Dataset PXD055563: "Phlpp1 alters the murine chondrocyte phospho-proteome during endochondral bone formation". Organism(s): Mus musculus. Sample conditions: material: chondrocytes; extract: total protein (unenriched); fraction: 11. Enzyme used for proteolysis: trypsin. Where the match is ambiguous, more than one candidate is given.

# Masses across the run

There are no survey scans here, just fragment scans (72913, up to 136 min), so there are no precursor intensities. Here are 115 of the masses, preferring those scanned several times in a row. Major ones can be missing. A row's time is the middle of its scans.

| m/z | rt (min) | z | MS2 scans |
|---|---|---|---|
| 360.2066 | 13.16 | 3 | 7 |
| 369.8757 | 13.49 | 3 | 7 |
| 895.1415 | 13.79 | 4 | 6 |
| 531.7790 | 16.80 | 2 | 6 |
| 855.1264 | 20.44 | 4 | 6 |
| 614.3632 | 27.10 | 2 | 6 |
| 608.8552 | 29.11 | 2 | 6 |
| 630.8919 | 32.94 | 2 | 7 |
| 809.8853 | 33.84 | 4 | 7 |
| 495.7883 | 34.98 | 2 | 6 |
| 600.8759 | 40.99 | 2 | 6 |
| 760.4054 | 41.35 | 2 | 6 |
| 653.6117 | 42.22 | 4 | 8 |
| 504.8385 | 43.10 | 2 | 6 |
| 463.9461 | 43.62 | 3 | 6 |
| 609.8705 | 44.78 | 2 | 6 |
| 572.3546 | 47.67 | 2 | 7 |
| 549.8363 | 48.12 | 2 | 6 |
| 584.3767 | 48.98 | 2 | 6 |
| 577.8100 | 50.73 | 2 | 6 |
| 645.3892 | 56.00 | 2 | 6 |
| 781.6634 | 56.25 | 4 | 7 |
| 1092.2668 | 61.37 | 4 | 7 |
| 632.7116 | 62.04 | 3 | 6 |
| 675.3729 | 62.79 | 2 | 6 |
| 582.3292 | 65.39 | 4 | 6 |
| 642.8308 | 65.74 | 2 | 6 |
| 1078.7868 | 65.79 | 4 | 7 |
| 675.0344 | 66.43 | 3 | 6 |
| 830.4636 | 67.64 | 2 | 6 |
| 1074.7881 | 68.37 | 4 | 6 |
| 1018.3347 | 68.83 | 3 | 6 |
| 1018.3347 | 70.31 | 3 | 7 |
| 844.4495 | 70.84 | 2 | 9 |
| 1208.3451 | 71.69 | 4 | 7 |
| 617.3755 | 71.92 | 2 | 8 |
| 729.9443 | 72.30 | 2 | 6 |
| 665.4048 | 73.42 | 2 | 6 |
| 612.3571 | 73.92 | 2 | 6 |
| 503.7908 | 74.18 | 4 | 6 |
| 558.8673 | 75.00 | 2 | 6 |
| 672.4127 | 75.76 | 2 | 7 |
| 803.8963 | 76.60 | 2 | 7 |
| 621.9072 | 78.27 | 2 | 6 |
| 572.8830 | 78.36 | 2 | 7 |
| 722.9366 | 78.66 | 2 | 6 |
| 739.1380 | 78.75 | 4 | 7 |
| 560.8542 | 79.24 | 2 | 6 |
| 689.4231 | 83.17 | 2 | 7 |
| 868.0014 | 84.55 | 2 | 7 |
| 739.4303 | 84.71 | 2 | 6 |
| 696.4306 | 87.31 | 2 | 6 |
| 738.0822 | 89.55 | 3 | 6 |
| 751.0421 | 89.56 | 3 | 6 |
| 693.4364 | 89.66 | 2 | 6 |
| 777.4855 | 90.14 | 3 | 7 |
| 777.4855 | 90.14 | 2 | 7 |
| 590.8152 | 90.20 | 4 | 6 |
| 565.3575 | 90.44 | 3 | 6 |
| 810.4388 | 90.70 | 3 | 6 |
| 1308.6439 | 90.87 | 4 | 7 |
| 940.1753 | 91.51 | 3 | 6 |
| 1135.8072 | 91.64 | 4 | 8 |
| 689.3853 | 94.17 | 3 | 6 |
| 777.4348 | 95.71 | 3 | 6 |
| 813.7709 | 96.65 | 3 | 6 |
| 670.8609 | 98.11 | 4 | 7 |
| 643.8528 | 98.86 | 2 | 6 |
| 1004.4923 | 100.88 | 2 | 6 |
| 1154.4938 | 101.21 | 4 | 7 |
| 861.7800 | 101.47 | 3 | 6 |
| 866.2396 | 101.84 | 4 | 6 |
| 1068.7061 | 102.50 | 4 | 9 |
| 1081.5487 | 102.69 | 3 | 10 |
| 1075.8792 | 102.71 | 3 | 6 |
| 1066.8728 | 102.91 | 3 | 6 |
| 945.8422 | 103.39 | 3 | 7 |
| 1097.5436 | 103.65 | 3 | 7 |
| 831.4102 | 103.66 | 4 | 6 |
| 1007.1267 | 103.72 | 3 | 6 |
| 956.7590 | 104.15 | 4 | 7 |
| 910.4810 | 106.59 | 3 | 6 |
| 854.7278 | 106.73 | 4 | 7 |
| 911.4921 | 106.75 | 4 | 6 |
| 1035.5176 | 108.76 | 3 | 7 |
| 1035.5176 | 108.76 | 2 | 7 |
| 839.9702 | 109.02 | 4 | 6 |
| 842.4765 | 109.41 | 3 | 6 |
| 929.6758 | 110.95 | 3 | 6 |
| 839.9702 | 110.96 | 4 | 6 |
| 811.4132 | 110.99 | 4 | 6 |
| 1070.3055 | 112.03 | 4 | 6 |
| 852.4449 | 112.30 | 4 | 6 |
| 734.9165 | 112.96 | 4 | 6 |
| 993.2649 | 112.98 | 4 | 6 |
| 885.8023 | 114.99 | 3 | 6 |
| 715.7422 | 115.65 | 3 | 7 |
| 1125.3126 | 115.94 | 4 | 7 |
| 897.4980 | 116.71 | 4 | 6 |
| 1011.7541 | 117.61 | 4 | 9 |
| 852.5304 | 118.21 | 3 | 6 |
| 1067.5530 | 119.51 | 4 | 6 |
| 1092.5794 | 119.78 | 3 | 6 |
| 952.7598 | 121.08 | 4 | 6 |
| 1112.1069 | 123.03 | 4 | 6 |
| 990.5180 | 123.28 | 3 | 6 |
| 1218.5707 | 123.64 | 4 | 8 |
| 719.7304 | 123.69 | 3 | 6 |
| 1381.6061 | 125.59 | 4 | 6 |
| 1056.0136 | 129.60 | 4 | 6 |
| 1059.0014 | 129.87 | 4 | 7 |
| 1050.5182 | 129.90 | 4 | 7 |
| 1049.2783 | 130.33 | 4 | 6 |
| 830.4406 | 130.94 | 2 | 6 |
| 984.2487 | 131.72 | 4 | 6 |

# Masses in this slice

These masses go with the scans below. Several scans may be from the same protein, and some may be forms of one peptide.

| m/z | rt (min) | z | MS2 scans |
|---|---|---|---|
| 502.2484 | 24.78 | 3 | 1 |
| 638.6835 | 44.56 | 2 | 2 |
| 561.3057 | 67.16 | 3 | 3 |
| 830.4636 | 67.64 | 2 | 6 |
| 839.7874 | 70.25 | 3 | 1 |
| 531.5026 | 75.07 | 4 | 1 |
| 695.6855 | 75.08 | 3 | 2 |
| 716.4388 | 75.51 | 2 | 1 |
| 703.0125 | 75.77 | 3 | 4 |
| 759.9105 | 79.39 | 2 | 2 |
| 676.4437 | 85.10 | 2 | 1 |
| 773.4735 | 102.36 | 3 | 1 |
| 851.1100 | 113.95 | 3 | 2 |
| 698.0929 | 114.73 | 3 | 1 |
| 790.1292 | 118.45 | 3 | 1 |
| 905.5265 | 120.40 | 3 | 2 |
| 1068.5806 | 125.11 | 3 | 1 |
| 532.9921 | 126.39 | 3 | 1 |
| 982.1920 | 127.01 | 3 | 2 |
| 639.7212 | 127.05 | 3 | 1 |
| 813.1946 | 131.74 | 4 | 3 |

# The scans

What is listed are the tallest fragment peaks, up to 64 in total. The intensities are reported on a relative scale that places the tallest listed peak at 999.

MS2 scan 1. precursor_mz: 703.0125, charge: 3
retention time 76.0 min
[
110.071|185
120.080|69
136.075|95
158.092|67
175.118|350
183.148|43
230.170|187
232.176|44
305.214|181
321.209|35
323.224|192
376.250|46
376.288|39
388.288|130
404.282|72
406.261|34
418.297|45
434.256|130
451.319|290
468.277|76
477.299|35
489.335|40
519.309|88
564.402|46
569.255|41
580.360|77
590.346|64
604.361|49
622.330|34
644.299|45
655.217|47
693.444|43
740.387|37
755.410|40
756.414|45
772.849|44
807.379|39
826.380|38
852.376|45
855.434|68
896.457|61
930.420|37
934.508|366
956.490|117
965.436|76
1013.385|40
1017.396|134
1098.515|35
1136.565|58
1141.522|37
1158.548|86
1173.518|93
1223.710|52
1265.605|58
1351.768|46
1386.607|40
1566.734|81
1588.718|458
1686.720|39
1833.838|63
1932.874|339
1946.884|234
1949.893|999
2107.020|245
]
Assignments: 175.118 is y1 | 622.330 is y5 | 934.508 is y8 | 1136.565 is y10 | 644.299 is y11++ | 1588.718 is y14 | 852.376 is y15++ | 404.282 is b1 | 519.309 is b2 | 590.346 is b3 | 1173.518 is b8 | 1833.838 is b14 | 158.092 is y1-NH3 | 1686.720 is y15-NH3 | 376.288 is a1 | 2107.020 is prec | 136.075 is imm Y | 305.214 is tag ion
Proposed peptides:
1) (+304.21)-VDATEESDLAQQYGVR and a sodium ion in place of a proton (+21.982 Da), position not fixed by the fragments (90%)
Source protein: Protein disulfide-isomerase (P4hb, P09103)

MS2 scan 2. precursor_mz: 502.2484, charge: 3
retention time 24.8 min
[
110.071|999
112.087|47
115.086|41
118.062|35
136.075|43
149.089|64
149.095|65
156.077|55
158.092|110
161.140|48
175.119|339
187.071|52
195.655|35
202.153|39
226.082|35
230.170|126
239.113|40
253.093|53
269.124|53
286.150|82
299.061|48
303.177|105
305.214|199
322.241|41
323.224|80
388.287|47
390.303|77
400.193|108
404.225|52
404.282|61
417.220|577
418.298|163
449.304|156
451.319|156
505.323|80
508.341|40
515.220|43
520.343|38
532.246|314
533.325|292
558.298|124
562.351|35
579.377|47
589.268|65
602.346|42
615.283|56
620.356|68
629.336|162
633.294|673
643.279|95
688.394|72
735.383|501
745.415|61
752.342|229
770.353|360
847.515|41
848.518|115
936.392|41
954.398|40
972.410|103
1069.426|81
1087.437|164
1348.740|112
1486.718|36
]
Assignments: 175.119 is y1 | 303.177 is y2 | 417.220 is y3 | 532.246 is y4 | 633.294 is y5 | 770.353 is y6 | 972.410 is y8 | 1087.437 is y9 | 418.298 is b1 | 533.325 is b2 | 620.356 is b3 | 735.383 is b4 | 158.092 is y1-NH3 | 286.150 is y2-NH3 | 400.193 is y3-NH3 | 515.220 is y4-NH3 | 615.283 is y5-H2O | 752.342 is y6-H2O | 954.398 is y8-H2O | 1069.426 is y9-H2O | 602.346 is b3-H2O | 390.303 is a1 | 239.113 is internal-HT | 253.093 is internal-DH | 110.071 is imm H | 112.087 is imm R-NH3 | 305.214 is tag ion
Proposed peptides:
1) (+304.21)-IDSDHTDNQR (99%)
Source protein: Protein disulfide-isomerase (P4hb, P09103)

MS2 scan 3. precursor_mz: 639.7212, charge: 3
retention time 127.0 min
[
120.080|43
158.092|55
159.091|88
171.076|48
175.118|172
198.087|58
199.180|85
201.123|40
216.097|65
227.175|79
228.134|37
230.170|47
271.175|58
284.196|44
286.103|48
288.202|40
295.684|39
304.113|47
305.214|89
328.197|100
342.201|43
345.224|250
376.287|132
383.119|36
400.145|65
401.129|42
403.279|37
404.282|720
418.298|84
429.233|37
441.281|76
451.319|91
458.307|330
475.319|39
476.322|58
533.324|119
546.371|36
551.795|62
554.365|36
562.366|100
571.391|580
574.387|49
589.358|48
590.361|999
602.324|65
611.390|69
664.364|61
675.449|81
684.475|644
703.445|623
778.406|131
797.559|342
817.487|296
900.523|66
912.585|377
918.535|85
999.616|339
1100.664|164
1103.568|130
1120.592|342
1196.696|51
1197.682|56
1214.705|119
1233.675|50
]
Assignments: 175.118 is y1 | 288.202 is y2 | 345.224 is y3 | 458.307 is y4 | 571.391 is y5 | 684.475 is y6 | 797.559 is y7 | 912.585 is y8 | 999.616 is y9 | 1100.664 is y10 | 1214.705 is y11 | 404.282 is b1 | 590.361 is b2 | 703.445 is b3 | 817.487 is b4 | 918.535 is b5 | 1120.592 is b7 | 1233.675 is b8 | 158.092 is y1-NH3 | 271.175 is y2-NH3 | 328.197 is y3-NH3 | 441.281 is y4-NH3 | 554.365 is y5-NH3 | 1196.696 is y11-H2O | 1197.682 is y11-NH3 | 900.523 is b5-H2O | 1103.568 is b7-NH3 | 376.287 is a1 | 562.366 is a2 | 675.449 is a3 | 198.087 is internal-NT-H2O | 199.180 is internal-II-CO | 216.097 is internal-NT | 227.175 is internal-II | 228.134 is internal-IN | 284.196 is internal-LIG | 286.103 is internal-TSD-H2O | 304.113 is internal-TSD | 342.201 is internal-DII | 429.233 is internal-SDII | 159.091 is imm W | 305.214 is tag ion
Proposed peptides:
1) (+304.21)-VWINTSDIILIGLR (99%)
Source protein: Eukaryotic translation initiation factor 1A (Eif1a, Q60872)

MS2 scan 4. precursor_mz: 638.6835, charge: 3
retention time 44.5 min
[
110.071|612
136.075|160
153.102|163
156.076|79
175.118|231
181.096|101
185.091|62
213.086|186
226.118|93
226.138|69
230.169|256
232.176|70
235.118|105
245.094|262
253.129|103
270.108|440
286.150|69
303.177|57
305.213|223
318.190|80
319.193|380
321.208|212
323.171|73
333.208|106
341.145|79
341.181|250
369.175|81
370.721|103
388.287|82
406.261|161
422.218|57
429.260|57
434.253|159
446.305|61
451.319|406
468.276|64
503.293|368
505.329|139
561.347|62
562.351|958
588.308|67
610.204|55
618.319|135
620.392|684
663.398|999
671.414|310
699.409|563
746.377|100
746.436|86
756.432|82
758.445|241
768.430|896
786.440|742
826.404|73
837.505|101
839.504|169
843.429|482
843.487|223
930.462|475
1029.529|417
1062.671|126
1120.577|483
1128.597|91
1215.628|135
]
Assignments: 175.118 is y1 | 303.177 is y2 | 503.293 is y4 | 618.319 is y5 | 746.377 is y6 | 843.429 is y7 | 422.218 is y7++ | 930.462 is y8 | 1029.529 is y9 | 1128.597 is y10 | 1215.628 is y11 | 406.261 is b1 | 505.329 is b2 | 562.351 is b3 | 699.409 is b4 | 786.440 is b5 | 286.150 is y2-NH3 | 826.404 is y7-NH3 | 768.430 is b5-H2O | 434.253 is b6-H2O++ | 671.414 is a4 | 758.445 is a5 | 185.091 is internal-SP | 226.118 is internal-PQ | 341.145 is internal-PQD | 110.071 is imm H | 305.213 is tag ion
Proposed peptides:
1) (+304.21)-TVGHSVVSPQDTVQR (99%)
Source protein: Phosphomannomutase 1 (Pmm1, O35621)

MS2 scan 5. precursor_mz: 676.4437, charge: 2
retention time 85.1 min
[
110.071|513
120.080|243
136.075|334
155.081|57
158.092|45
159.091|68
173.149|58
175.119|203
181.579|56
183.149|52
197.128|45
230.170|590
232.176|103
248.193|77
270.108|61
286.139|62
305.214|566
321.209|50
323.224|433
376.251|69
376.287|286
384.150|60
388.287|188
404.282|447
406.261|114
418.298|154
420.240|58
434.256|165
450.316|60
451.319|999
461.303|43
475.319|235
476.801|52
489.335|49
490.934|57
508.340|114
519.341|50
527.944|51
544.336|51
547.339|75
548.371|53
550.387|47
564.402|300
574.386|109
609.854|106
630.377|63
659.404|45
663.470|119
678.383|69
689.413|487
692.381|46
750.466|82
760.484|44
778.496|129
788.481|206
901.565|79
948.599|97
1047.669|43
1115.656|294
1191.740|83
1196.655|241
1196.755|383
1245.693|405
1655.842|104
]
Assignments: 451.319 is y1 | 564.402 is y2 | 663.470 is y3 | 778.496 is y4 | 948.599 is y6 | 404.282 is b1 | 475.319 is b2 | 574.386 is b3 | 689.413 is b4 | 788.481 is b5 | 901.565 is b6 | 760.484 is y4-H2O | 376.287 is a1 | 286.139 is internal-AVD | 305.214 is tag ion
Proposed peptides:
1) (+304.21)-VAVDVLK(+304.21) (50%)
2) (+304.21)-VAVDVIK(+304.21) (50%)
Source protein: Prostaglandin G/H synthase 1 (Ptgs1, P22437) (or a close relative)

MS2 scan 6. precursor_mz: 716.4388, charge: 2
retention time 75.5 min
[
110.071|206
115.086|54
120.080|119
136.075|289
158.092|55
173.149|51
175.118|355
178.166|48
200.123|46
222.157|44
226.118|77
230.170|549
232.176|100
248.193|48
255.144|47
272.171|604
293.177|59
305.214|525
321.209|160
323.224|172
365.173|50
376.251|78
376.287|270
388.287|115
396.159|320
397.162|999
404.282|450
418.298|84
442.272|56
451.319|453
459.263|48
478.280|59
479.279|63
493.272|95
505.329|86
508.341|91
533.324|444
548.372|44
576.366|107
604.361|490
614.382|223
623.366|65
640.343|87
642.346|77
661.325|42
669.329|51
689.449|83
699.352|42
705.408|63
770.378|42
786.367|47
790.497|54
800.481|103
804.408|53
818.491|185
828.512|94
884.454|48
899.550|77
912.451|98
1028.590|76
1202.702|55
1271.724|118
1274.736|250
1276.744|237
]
Assignments: 451.319 is y1 | 614.382 is y2 | 828.512 is y4 | 899.550 is y5 | 1028.590 is y6 | 404.282 is b1 | 533.324 is b2 | 604.361 is b3 | 818.491 is b5 | 800.481 is b5-H2O | 376.287 is a1 | 505.329 is a2 | 576.366 is a3 | 790.497 is a5 | 136.075 is imm Y | 305.214 is tag ion
Proposed peptides:
1) (+304.21)-VEALTYK(+304.21) (95%)
Source protein: Sorting nexin-7 (Snx7, Q9CY18)

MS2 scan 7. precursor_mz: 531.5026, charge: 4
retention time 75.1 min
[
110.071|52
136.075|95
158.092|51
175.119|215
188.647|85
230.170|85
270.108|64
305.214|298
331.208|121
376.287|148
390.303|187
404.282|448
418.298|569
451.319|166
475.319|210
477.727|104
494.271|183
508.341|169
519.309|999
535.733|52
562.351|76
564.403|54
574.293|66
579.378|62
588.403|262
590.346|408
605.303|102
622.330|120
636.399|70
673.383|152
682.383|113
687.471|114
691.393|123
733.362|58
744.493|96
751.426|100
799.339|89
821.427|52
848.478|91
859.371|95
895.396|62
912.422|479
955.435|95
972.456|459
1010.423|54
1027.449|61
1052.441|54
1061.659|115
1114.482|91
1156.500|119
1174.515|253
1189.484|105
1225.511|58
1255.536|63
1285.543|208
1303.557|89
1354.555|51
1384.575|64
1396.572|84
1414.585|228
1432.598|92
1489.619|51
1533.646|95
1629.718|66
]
Relative to scan 1, this peptide measures about 15.97 Da heavier. Shared peaks include that scan's b1, b2, b3, y1 and y5. Shifted by that mass: that scan's b8 to 1189.484.
Assignments: 175.119 is y1 | 331.208 is y3 | 494.271 is y4 | 622.330 is y5 | 821.427 is y7 | 1174.515 is y10 | 1303.557 is y11 | 1432.598 is y12 | 1533.646 is y13 | 404.282 is b1 | 519.309 is b2 | 590.346 is b3 | 691.393 is b4 | 1189.484 is b8 | 1629.718 is b12 | 158.092 is y1-NH3 | 605.303 is y5-NH3 | 733.362 is y6-NH3 | 535.733 is y9-NH3++ | 1156.500 is y10-H2O | 1285.543 is y11-H2O | 1414.585 is y12-H2O | 673.383 is b4-H2O | 376.287 is a1 | 562.351 is a3 | 136.075 is imm Y | 305.214 is tag ion
Proposed peptides:
1) (+304.21)-VDATEESDLAQQYGVR, carrying a calcium ion in place of two protons (+37.947 Da) at an undetermined site (90%)
Source protein: Protein disulfide-isomerase (P4hb, P09103)

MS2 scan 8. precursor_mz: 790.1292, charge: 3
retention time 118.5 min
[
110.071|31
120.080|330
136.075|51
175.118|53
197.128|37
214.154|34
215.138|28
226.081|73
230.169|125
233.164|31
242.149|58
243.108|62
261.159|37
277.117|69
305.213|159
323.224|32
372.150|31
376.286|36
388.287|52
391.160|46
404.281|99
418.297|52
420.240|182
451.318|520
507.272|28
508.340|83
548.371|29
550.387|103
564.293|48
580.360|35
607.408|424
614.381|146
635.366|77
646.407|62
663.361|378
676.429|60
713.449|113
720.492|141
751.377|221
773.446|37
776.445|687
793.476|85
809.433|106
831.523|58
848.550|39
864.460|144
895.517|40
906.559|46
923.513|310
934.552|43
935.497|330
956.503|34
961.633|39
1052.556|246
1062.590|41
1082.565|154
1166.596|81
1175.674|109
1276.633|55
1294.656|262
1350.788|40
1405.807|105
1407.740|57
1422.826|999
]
Assignments: 451.318 is y1 | 550.387 is y2 | 607.408 is y3 | 720.492 is y4 | 848.550 is y5 | 961.633 is y6 | 420.240 is b1 | 507.272 is b2 | 564.293 is b3 | 663.361 is b4 | 776.445 is b5 | 923.513 is b6 | 1052.556 is b7 | 1166.596 is b8 | 1294.656 is b9 | 1407.740 is b10 | 831.523 is y5-NH3 | 635.366 is a4 | 895.517 is a6 | 214.154 is internal-QL-CO | 233.164 is internal-LF-CO | 242.149 is internal-QL | 243.108 is internal-NQ | 261.159 is internal-LF | 277.117 is internal-FE | 372.150 is internal-ENQ | 391.160 is internal-FEN | 120.080 is imm F | 305.213 is tag ion
Proposed peptides:
1) (+304.21)-N(+0.98)SGVLFENQLLQIGVK(+304.21) (99%)
Source protein: AP-2 complex subunit alpha-1 (Ap2a1, P17426)

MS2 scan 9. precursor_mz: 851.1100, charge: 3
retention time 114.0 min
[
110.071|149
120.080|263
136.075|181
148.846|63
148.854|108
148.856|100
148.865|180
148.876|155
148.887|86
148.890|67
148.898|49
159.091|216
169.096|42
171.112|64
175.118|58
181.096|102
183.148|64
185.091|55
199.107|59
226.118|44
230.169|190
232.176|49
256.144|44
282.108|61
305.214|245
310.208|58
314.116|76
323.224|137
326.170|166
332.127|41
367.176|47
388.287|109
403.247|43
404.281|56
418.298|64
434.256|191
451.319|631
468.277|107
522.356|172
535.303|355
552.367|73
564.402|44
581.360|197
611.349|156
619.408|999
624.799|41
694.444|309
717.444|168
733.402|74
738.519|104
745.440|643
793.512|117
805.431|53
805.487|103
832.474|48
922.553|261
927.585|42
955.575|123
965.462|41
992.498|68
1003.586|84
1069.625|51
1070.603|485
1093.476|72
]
Assignments: 451.319 is y1 | 611.349 is y2 | 805.431 is y4 | 965.462 is y5 | 624.799 is y7++ | 468.277 is b1 | 581.360 is b2 | 694.444 is b3 | 793.512 is b4 | 922.553 is b5 | 1069.625 is b6 | 110.071 is imm H | 120.080 is imm F | 136.075 is imm Y | 159.091 is imm W | 305.214 is tag ion
Proposed peptides:
1) (+304.21)-YLLVEFYAPWC(+57.02)GHC(+57.02)K(+304.21) (99%)
Source protein: Protein disulfide-isomerase (P4hb, P09103)
Likely interfering peptide: (+304.21)-ETPLPIDPSM(+15.99)FPTWPAK(+304.21) (3+, m/z 851.13): 522.356 is y2 | 535.303 is b2 | 619.408 is y3 | 745.440 is b4 | 805.487 is y4 | 955.575 is b6 | 1003.586 is y6 | 1070.603 is b7

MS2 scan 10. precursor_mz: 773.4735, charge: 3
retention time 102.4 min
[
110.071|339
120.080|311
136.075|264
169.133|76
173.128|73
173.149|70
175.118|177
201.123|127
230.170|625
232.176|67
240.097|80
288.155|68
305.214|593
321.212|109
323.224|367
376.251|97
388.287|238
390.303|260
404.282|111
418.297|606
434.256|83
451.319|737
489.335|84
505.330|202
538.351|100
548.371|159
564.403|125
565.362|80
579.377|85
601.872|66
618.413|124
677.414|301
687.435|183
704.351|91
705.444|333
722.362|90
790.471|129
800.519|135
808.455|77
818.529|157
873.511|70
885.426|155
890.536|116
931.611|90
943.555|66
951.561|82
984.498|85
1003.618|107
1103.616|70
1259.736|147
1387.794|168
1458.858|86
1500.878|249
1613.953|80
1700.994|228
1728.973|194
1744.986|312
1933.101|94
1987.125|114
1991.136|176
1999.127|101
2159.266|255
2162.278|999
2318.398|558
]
Assignments: 451.319 is y1 | 677.414 is y3 | 890.536 is y5 | 1003.618 is y6 | 1259.736 is y8 | 1387.794 is y9 | 1500.878 is y10 | 1613.953 is y11 | 1700.994 is y12 | 418.297 is b1 | 505.330 is b2 | 618.413 is b3 | 705.444 is b4 | 818.529 is b5 | 931.611 is b6 | 873.511 is y5-NH3 | 687.435 is b4-H2O | 800.519 is b5-H2O | 390.303 is a1 | 2318.398 is prec | 288.155 is internal-SLS | 305.214 is tag ion
Proposed peptides:
1) (+304.21)-ISLSILQQQLGRPEK(+304.21) (99%)
Source protein: General transcription factor IIIC, polypeptide 3 (Gtf3c3, Q3TMP1)

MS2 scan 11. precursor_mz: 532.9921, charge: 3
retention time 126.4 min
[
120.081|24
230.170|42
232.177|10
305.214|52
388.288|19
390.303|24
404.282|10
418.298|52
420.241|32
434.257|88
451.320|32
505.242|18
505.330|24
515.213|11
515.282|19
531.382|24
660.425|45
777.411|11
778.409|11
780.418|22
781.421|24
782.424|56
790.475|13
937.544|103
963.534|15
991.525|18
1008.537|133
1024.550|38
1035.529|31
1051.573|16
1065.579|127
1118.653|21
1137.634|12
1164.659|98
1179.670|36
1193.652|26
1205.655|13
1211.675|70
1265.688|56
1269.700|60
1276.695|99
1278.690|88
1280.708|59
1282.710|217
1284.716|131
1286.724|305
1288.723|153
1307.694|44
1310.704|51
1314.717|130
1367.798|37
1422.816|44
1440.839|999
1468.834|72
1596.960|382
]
Assignments: -
Proposed peptides: no reliable match

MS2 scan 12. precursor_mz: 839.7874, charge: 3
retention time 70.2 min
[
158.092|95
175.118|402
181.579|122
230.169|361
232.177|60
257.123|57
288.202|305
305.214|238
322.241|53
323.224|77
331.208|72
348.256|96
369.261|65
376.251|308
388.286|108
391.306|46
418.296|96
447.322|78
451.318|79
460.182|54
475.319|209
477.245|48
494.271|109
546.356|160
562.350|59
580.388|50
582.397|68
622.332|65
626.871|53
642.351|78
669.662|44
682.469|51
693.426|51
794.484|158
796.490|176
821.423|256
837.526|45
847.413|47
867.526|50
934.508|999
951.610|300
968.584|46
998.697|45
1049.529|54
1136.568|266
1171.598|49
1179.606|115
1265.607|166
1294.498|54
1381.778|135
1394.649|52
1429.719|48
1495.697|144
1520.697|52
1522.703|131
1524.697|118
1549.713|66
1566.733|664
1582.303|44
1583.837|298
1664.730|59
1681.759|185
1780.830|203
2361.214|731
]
Against scan 7, this peptide measures about 394.36 Da heavier. Recurring here: scan 7's y1, y3, y4, y5 and y7. Shifted by that mass: scan 7's b8 to 1583.837 (b9 here).
Assignments: 175.118 is y1 | 331.208 is y3 | 494.271 is y4 | 622.332 is y5 | 821.423 is y7 | 934.508 is y8 | 1049.529 is y9 | 1136.568 is y10 | 1265.607 is y11 | 1394.649 is y12 | 1495.697 is y13 | 1566.733 is y14 | 1681.759 is y15 | 1780.830 is y16 | 369.261 is b1++ | 951.610 is b3 | 562.350 is b5++ | 626.871 is b6++ | 1381.778 is b7 | 1583.837 is b9 | 158.092 is y1-NH3 | 477.245 is y4-NH3 | 1549.713 is y14-NH3 | 1664.730 is y15-NH3 | 257.123 is internal-QQ | 305.214 is tag ion
Proposed peptides:
1) (+304.21)-K(+304.21)VDATEESDLAQQYGVR (99%)
Source protein: Protein disulfide-isomerase (P4hb, P09103)

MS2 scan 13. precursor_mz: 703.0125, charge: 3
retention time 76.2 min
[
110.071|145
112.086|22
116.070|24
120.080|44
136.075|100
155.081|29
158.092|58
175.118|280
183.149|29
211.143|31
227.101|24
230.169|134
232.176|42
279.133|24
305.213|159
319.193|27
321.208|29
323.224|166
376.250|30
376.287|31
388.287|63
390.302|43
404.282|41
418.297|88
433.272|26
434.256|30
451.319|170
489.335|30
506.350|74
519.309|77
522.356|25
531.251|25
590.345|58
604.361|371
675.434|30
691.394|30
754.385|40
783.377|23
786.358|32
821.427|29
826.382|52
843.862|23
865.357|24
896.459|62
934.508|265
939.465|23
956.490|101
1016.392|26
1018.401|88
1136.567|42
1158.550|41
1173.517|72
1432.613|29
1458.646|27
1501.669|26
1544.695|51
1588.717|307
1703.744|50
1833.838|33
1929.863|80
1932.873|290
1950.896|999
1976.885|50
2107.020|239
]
The same precursor as scan 1 and at about the same time. A modification may sit on another residue here, which would move the fragments between the two sites. Shared peaks include scan 1's b2, b3, b8, b14, y1, y8, y10 and y14.
Assignments: 175.118 is y1 | 821.427 is y7 | 934.508 is y8 | 1136.567 is y10 | 1588.717 is y14 | 1703.744 is y15 | 404.282 is b1 | 519.309 is b2 | 590.345 is b3 | 691.394 is b4 | 1173.517 is b8 | 1833.838 is b14 | 158.092 is y1-NH3 | 843.862 is y15-NH3++ | 376.287 is a1 | 2107.020 is prec | 112.086 is imm R-NH3 | 136.075 is imm Y | 305.213 is tag ion
Proposed peptides:
1) (+304.21)-VDATEESDLAQQYGVR, carrying a sodium ion in place of a proton (+21.982 Da) at an undetermined site (90%)
Source protein: Protein disulfide-isomerase (P4hb, P09103)

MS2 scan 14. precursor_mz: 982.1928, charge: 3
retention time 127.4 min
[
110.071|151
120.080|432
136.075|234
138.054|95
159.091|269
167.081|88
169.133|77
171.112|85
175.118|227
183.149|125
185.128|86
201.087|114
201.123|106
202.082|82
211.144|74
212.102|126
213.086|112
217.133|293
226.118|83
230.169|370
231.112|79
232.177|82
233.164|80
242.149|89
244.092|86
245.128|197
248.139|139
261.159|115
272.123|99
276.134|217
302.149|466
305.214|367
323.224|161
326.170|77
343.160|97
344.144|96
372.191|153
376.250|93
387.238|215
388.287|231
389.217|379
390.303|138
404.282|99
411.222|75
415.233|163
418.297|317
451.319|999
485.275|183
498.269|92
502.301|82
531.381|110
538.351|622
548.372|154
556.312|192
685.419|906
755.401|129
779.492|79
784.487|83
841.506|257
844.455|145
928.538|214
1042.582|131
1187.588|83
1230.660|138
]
Assignments: 451.319 is y1 | 538.351 is y2 | 685.419 is y3 | 784.487 is y4 | 841.506 is y5 | 928.538 is y6 | 1042.582 is y7 | 1230.660 is y9 | 276.134 is b2 | 389.217 is b3 | 502.301 is b4 | 844.455 is b8 | 1187.588 is b11 | 372.191 is b3-NH3 | 485.275 is b4-NH3 | 556.312 is b5-NH3 | 755.401 is b7-H2O | 248.139 is a2 | 171.112 is internal-GI | 183.149 is internal-IP-CO | 185.128 is internal-LA | 201.087 is internal-AE | 202.082 is internal-SN | 211.144 is internal-IP | 217.133 is internal-PF-CO | 233.164 is internal-FL-CO | 245.128 is internal-PF | 261.159 is internal-FL | 272.123 is internal-AAE | 302.149 is internal-PFG | 326.170 is internal-DIP | 343.160 is internal-AAEA | 344.144 is internal-IDD | 415.233 is internal-IPFG | 120.080 is imm F | 305.214 is tag ion
Proposed peptides:
1) QFLLAAEAIDDIPFGITSNSGVFSK(+304.21) (99%)
Source protein: Protein disulfide-isomerase (P4hb, P09103)

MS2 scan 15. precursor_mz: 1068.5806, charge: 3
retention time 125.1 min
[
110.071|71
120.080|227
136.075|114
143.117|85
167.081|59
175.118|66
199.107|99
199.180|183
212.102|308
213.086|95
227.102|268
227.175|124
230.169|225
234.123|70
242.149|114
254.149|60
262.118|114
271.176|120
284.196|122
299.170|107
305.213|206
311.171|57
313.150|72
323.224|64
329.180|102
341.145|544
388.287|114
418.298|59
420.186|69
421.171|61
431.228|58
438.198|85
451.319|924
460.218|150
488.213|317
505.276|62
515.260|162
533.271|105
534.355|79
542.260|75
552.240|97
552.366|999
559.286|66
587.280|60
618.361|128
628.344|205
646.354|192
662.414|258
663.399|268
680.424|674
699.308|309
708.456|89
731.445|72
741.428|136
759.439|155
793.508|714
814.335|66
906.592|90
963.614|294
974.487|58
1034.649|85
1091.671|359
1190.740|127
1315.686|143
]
Assignments: 451.319 is y1 | 552.366 is y2 | 680.424 is y3 | 793.508 is y4 | 906.592 is y5 | 963.614 is y6 | 1034.649 is y7 | 1091.671 is y8 | 1190.740 is y9 | 227.175 is b2 | 284.196 is b3 | 646.354 is b7 | 759.439 is b8 | 1315.686 is b13 | 534.355 is y2-H2O | 662.414 is y3-H2O | 663.399 is y3-NH3 | 628.344 is b7-H2O | 741.428 is b8-H2O | 199.180 is a2 | 618.361 is a7 | 731.445 is a8 | 199.107 is internal-PE-CO | 212.102 is internal-PN | 213.086 is internal-DP | 227.102 is internal-PE | 234.123 is internal-NF-CO | 242.149 is internal-IQ | 262.118 is internal-NF | 299.170 is internal-GAGI | 329.180 is internal-GSAL | 341.145 is internal-NPE | 438.198 is internal-PNPE | 488.213 is internal-PENF | 552.240 is internal-PNPEN | 587.280 is internal-PENFV | 699.308 is internal-PNPENF | 120.080 is imm F | 305.213 is tag ion
Proposed peptides:
1) LLGFGSALLDNVDPNPENFVGAGIIQTK(+304.21) (99%)
Source protein: AP-2 complex subunit alpha-1 (Ap2a1, P17426)

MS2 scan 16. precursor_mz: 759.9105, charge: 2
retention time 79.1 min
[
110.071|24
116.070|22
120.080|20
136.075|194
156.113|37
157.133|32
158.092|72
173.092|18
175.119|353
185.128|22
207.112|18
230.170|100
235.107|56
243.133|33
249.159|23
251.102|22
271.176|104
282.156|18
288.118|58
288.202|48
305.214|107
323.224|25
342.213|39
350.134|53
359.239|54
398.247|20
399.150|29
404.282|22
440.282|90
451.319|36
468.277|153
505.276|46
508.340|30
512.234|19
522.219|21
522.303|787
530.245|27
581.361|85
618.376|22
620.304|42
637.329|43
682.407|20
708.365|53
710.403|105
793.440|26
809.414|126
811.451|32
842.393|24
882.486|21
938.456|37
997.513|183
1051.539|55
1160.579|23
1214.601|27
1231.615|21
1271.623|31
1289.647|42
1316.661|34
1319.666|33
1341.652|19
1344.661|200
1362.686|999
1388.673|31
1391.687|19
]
Assignments: 175.119 is y1 | 288.202 is y2 | 359.239 is y3 | 522.303 is y4 | 637.329 is y5 | 708.365 is y6 | 809.414 is y7 | 938.456 is y8 | 1051.539 is y9 | 468.277 is b1 | 581.361 is b2 | 710.403 is b3 | 811.451 is b4 | 882.486 is b5 | 997.513 is b6 | 1160.579 is b7 | 1231.615 is b8 | 158.092 is y1-NH3 | 271.176 is y2-NH3 | 342.213 is y3-NH3 | 505.276 is y4-NH3 | 620.304 is y5-NH3 | 793.440 is b4-H2O | 440.282 is a1 | 682.407 is a3 | 157.133 is internal-AI-CO | 173.092 is internal-TA | 185.128 is internal-AI | 207.112 is internal-YA-CO | 235.107 is internal-YA | 243.133 is internal-LE | 288.118 is internal-TAD | 350.134 is internal-ADY | 136.075 is imm Y | 305.214 is tag ion
Proposed peptides:
1) (+304.21)-YLETADYAIR (99%)
Source protein: AP-2 complex subunit alpha-1 (Ap2a1, P17426)

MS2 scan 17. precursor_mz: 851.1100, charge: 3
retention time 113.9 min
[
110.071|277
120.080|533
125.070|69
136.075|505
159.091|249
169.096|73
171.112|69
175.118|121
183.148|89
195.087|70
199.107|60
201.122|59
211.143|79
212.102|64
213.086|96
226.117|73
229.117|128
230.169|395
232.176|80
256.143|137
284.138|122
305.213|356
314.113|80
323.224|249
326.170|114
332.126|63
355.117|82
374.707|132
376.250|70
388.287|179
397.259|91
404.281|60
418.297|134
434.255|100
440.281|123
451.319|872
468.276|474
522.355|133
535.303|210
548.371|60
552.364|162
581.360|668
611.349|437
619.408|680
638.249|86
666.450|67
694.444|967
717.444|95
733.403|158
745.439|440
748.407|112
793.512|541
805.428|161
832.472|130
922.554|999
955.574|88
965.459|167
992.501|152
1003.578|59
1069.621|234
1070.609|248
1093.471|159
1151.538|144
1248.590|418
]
Same precursor as scan 9 and at about the same time. The peaks in common include that scan's b3, b4, b5, b6, y1, y2, y4 and y5.
Assignments: 451.319 is y1 | 611.349 is y2 | 748.407 is y3 | 374.707 is y3++ | 805.428 is y4 | 965.459 is y5 | 1151.538 is y6 | 1248.590 is y7 | 468.276 is b1 | 581.360 is b2 | 694.444 is b3 | 793.512 is b4 | 922.554 is b5 | 1069.621 is b6 | 440.281 is a1 | 666.450 is a3 | 169.096 is internal-AP | 195.087 is internal-GH | 201.122 is internal-VE-CO | 229.117 is internal-VE | 256.143 is internal-PW-CO | 284.138 is internal-PW | 355.117 is internal-C(+57.02)GH | 638.249 is internal-PWC(+57.02)GH | 110.071 is imm H | 120.080 is imm F | 136.075 is imm Y | 159.091 is imm W | 305.213 is tag ion
Proposed peptides:
1) (+304.21)-YLLVEFYAPWC(+57.02)GHC(+57.02)K(+304.21) (99%)
Source protein: Protein disulfide-isomerase (P4hb, P09103)
Likely interfering peptide: (+304.21)-ETPLPIDPSM(+15.99)FPTWPAK(+304.21) (3+, m/z 851.13): 522.355 is y2 | 535.303 is b2 | 619.408 is y3 | 745.439 is b4 | 955.574 is b6 | 1070.609 is b7

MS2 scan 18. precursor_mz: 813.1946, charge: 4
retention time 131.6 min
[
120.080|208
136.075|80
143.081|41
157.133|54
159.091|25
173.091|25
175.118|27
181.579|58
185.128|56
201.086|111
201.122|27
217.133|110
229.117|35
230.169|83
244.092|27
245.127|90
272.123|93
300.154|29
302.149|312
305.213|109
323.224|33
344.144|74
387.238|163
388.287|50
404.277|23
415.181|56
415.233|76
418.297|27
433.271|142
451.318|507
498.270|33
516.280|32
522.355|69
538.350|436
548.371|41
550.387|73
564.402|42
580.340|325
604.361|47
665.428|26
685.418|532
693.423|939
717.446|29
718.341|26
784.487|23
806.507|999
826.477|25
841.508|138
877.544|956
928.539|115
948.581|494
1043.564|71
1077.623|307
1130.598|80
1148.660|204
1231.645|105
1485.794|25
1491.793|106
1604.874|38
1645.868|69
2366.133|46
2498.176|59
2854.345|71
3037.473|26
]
Against scan 14, the neutral mass is about 305.19 Da heavier. The peaks in common include scan 14's y1, y2, y3, y4, y5 and y6.
Assignments: 451.318 is y1 | 538.350 is y2 | 685.418 is y3 | 784.487 is y4 | 841.508 is y5 | 928.539 is y6 | 1043.564 is y7 | 1130.598 is y8 | 1231.645 is y9 | 1645.868 is y13 | 433.271 is b1 | 580.340 is b2 | 693.423 is b3 | 806.507 is b4 | 877.544 is b5 | 948.581 is b6 | 1077.623 is b7 | 1148.660 is b8 | 1491.793 is b11 | 1604.874 is b12 | 665.428 is a3 | 143.081 is internal-AA | 157.133 is internal-LA-CO | 173.091 is internal-AE-CO | 185.128 is internal-LA | 201.086 is internal-AE | 201.122 is internal-ID-CO | 217.133 is internal-PF-CO | 229.117 is internal-ID | 245.127 is internal-PF | 272.123 is internal-AAE | 300.154 is internal-AID | 302.149 is internal-PFG | 344.144 is internal-IDD | 415.181 is internal-AIDD | 415.233 is internal-IPFG | 516.280 is internal-PFGIT | 120.080 is imm F | 305.213 is tag ion
Proposed peptides:
1) (+304.21)-QFLLAAEAIDDIPFGITSN(+0.98)SGVFSK(+304.21) (99%)
Source protein: Protein disulfide-isomerase (P4hb, P09103)

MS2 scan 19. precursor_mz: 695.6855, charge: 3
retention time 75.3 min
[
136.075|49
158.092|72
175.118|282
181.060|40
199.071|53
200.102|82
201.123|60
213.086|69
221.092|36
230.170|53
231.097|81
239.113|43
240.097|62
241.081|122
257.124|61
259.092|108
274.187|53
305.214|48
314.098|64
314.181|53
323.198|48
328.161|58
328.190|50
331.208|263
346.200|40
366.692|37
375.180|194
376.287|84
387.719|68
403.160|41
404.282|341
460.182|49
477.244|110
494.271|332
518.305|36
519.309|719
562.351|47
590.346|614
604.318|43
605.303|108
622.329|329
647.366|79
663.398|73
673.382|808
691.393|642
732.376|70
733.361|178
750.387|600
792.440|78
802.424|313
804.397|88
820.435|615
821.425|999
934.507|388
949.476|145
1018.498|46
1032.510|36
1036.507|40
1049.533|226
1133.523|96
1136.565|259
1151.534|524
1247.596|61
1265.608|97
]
Against scan 1, the neutral mass is about 21.98 Da lighter. Recurring here: scan 1's b1, b2, b3, y1, y5, y8 and y10. Shifted by that mass: that scan's b8 to 1151.534.
Assignments: 175.118 is y1 | 274.187 is y2 | 331.208 is y3 | 494.271 is y4 | 622.329 is y5 | 750.387 is y6 | 821.425 is y7 | 934.507 is y8 | 1049.533 is y9 | 1136.565 is y10 | 1265.608 is y11 | 404.282 is b1 | 519.309 is b2 | 590.346 is b3 | 691.393 is b4 | 820.435 is b5 | 949.476 is b6 | 1036.507 is b7 | 1151.534 is b8 | 158.092 is y1-NH3 | 314.181 is y3-NH3 | 477.244 is y4-NH3 | 605.303 is y5-NH3 | 733.361 is y6-NH3 | 804.397 is y7-NH3 | 1032.510 is y9-NH3 | 1247.596 is y11-H2O | 673.382 is b4-H2O | 802.424 is b5-H2O | 1018.498 is b7-H2O | 1133.523 is b8-H2O | 376.287 is a1 | 562.351 is a3 | 663.398 is a4 | 792.440 is a5 | 200.102 is internal-AQ | 213.086 is internal-TE-H2O | 221.092 is internal-YG | 231.097 is internal-TE | 241.081 is internal-EE-H2O | 257.124 is internal-QQ | 259.092 is internal-EE | 328.161 is internal-AQQ | 136.075 is imm Y | 305.214 is tag ion
Proposed peptides:
1) (+304.21)-VDATEESDLAQQYGVR (99%)
Source protein: Protein disulfide-isomerase (P4hb, P09103)

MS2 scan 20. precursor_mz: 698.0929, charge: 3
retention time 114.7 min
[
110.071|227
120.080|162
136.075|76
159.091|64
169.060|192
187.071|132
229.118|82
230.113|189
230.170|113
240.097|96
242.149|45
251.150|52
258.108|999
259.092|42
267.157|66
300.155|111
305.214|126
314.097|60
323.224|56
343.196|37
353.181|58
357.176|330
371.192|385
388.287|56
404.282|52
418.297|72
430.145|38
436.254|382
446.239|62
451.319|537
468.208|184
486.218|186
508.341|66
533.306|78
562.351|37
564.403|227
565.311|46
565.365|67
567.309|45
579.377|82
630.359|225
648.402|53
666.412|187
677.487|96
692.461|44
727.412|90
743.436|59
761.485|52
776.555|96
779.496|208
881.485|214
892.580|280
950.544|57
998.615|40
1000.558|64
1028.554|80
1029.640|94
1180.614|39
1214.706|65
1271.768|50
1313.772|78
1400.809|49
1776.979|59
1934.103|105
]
Assignments: 451.319 is y1 | 579.377 is y2 | 692.461 is y3 | 950.544 is y5 | 1313.772 is y8 | 418.297 is b1 | 565.365 is b2 | 666.412 is b3 | 779.496 is b4 | 892.580 is b5 | 1029.640 is b6 | 1271.768 is b8 | 1400.809 is b9 | 562.351 is y2-NH3 | 648.402 is b3-H2O | 761.485 is b4-H2O | 353.181 is internal-EIQ-H2O | 371.192 is internal-EIQ | 110.071 is imm H | 120.080 is imm F | 305.214 is tag ion
Proposed peptides:
1) (+304.21)-LFTILHLEEIQK(+304.21) (99%)
Source protein: Calcium uniporter regulatory subunit MCUb, mitochondrial (Mcub, Q810S1)
Likely interfering peptide: (+304.21)-MPPPPGFSTVVLLK(+304.21) (3+, m/z 697.76): 533.306 is b2 | 564.403 is y2 | 630.359 is b3 | 677.487 is y3 | 727.412 is b4 | 776.555 is y4 | 881.485 is b6 | 1028.554 is b7

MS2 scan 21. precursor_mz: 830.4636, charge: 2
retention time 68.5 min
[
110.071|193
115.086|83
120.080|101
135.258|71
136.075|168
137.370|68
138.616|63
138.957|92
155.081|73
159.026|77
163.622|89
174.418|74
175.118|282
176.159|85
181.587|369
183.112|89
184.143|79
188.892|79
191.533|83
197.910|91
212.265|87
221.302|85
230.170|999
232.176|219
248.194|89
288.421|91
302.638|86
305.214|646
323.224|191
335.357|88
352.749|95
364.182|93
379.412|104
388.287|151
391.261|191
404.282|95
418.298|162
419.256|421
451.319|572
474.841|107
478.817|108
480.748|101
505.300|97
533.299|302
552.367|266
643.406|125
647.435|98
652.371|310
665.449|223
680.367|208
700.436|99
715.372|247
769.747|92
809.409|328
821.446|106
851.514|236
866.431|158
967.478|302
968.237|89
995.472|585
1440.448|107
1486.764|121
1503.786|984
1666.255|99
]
Assignments: 451.319 is y1 | 552.367 is y2 | 665.449 is y3 | 851.514 is y5 | 419.256 is b1 | 533.299 is b2 | 680.367 is b3 | 809.409 is b4 | 866.431 is b5 | 995.472 is b6 | 647.435 is y3-H2O | 391.261 is a1 | 505.300 is a2 | 652.371 is a3 | 967.478 is a6 | 120.080 is imm F | 305.214 is tag ion
Proposed peptides:
1) (+304.21)-NNFEGEITK(+304.21) (99%)
Source protein: Protein disulfide-isomerase (P4hb, P09103)

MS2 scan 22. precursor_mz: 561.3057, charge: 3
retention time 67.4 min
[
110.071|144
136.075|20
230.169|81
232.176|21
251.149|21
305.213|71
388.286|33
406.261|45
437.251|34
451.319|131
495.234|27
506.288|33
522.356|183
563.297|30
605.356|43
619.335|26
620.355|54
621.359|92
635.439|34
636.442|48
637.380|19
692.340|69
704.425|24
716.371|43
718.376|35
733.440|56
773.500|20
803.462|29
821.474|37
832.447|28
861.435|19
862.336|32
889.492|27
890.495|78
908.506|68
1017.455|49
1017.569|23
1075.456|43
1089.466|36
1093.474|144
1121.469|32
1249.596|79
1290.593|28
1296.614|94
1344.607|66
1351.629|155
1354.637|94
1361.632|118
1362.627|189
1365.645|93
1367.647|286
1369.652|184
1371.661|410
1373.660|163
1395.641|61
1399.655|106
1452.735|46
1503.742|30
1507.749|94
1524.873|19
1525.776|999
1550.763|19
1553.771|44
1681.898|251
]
Assignments: -
Proposed peptides: not identified

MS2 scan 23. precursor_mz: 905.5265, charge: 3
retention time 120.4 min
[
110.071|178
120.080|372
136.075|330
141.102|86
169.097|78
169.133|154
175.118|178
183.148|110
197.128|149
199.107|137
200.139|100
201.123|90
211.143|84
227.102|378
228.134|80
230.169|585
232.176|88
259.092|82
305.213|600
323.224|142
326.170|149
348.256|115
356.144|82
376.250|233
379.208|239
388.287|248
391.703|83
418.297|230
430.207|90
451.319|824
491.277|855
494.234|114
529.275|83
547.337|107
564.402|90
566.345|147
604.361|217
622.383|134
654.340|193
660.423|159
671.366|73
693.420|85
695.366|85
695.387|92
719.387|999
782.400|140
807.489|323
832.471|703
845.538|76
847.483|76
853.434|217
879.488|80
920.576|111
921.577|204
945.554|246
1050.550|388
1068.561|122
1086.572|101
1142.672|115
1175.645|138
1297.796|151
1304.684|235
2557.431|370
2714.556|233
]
Assignments: 451.319 is y1 | 566.345 is y2 | 695.387 is y3 | 1297.796 is y6 | 376.250 is b1 | 491.277 is b2 | 604.361 is b3 | 719.387 is b4 | 832.471 is b5 | 945.554 is b6 | 1175.645 is b8 | 1304.684 is b9 | 348.256 is a1 | 2714.556 is prec | 305.213 is tag ion
Proposed peptides:
1) (+304.21)-ADIDLLTEEIGK(+304.21)LEDK(+304.21) (99%)
Source protein: Sorting nexin-7 (Snx7, Q9CY18)

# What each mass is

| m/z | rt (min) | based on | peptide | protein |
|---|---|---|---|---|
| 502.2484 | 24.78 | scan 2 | (+304.21)-IDSDHTDNQR | P4hb |
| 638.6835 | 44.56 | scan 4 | (+304.21)-TVGHSVVSPQDTVQR | Pmm1 |
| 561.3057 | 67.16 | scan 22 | not assigned | - |
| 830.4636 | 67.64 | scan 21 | (+304.21)-NNFEGEITK(+304.21) | P4hb |
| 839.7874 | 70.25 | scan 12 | (+304.21)-K(+304.21)VDATEESDLAQQYGVR | P4hb |
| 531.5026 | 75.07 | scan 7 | (+304.21)-VDATEESDLAQQYGVR with a calcium ion in place of two protons (+37.947 Da) (unlocalised) | P4hb |
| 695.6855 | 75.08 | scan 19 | (+304.21)-VDATEESDLAQQYGVR | P4hb |
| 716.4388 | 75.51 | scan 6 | (+304.21)-VEALTYK(+304.21) | Snx7 |
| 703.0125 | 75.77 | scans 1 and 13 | (+304.21)-VDATEESDLAQQYGVR, carrying a sodium ion in place of a proton (+21.982 Da) at an undetermined site | P4hb |
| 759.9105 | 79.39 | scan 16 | (+304.21)-YLETADYAIR | Ap2a1 |
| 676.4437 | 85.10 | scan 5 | (+304.21)-VAVDVLK(+304.21) (I or L uncertain) | Ptgs1 (or a close relative) |
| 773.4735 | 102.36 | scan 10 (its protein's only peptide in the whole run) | (+304.21)-ISLSILQQQLGRPEK(+304.21) | Gtf3c3 (rests on one peptide) |
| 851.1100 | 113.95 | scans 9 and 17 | (+304.21)-YLLVEFYAPWC(+57.02)GHC(+57.02)K(+304.21) | P4hb |
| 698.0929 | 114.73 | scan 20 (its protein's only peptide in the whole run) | (+304.21)-LFTILHLEEIQK(+304.21) | Mcub (rests on one peptide) |
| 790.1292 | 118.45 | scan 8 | (+304.21)-N(+0.98)SGVLFENQLLQIGVK(+304.21) | Ap2a1 |
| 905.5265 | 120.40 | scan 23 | (+304.21)-ADIDLLTEEIGK(+304.21)LEDK(+304.21) | Snx7 |
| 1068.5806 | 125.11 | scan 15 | LLGFGSALLDNVDPNPENFVGAGIIQTK(+304.21) | Ap2a1 |
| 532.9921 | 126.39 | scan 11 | not assigned | - |
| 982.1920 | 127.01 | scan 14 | QFLLAAEAIDDIPFGITSNSGVFSK(+304.21) | P4hb |
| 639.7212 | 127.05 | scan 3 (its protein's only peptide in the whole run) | (+304.21)-VWINTSDIILIGLR | Eif1a (rests on one peptide) |
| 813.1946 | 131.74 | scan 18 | (+304.21)-QFLLAAEAIDDIPFGITSN(+0.98)SGVFSK(+304.21) | P4hb |

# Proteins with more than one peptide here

- Scans 1, 2, 7, 9, 12, 13, 14, 17, 18, 19 and 21: 6 peptides of Protein disulfide-isomerase (P4hb, P09103). These scans cover residues 45-59, 83-99, 173-197, 216-224 and 293-302 of its 509 residues.
- Scans 6 and 23: 2 peptides of Sorting nexin-7 (Snx7, Q9CY18). These scans cover residues 299-305 and 307-322 of its 387 residues.
- Scans 8, 15 and 16: 3 peptides of AP-2 complex subunit alpha-1 (Ap2a1, P17426). These scans cover residues 412-421, 751-766 and 908-935 of its 977 residues.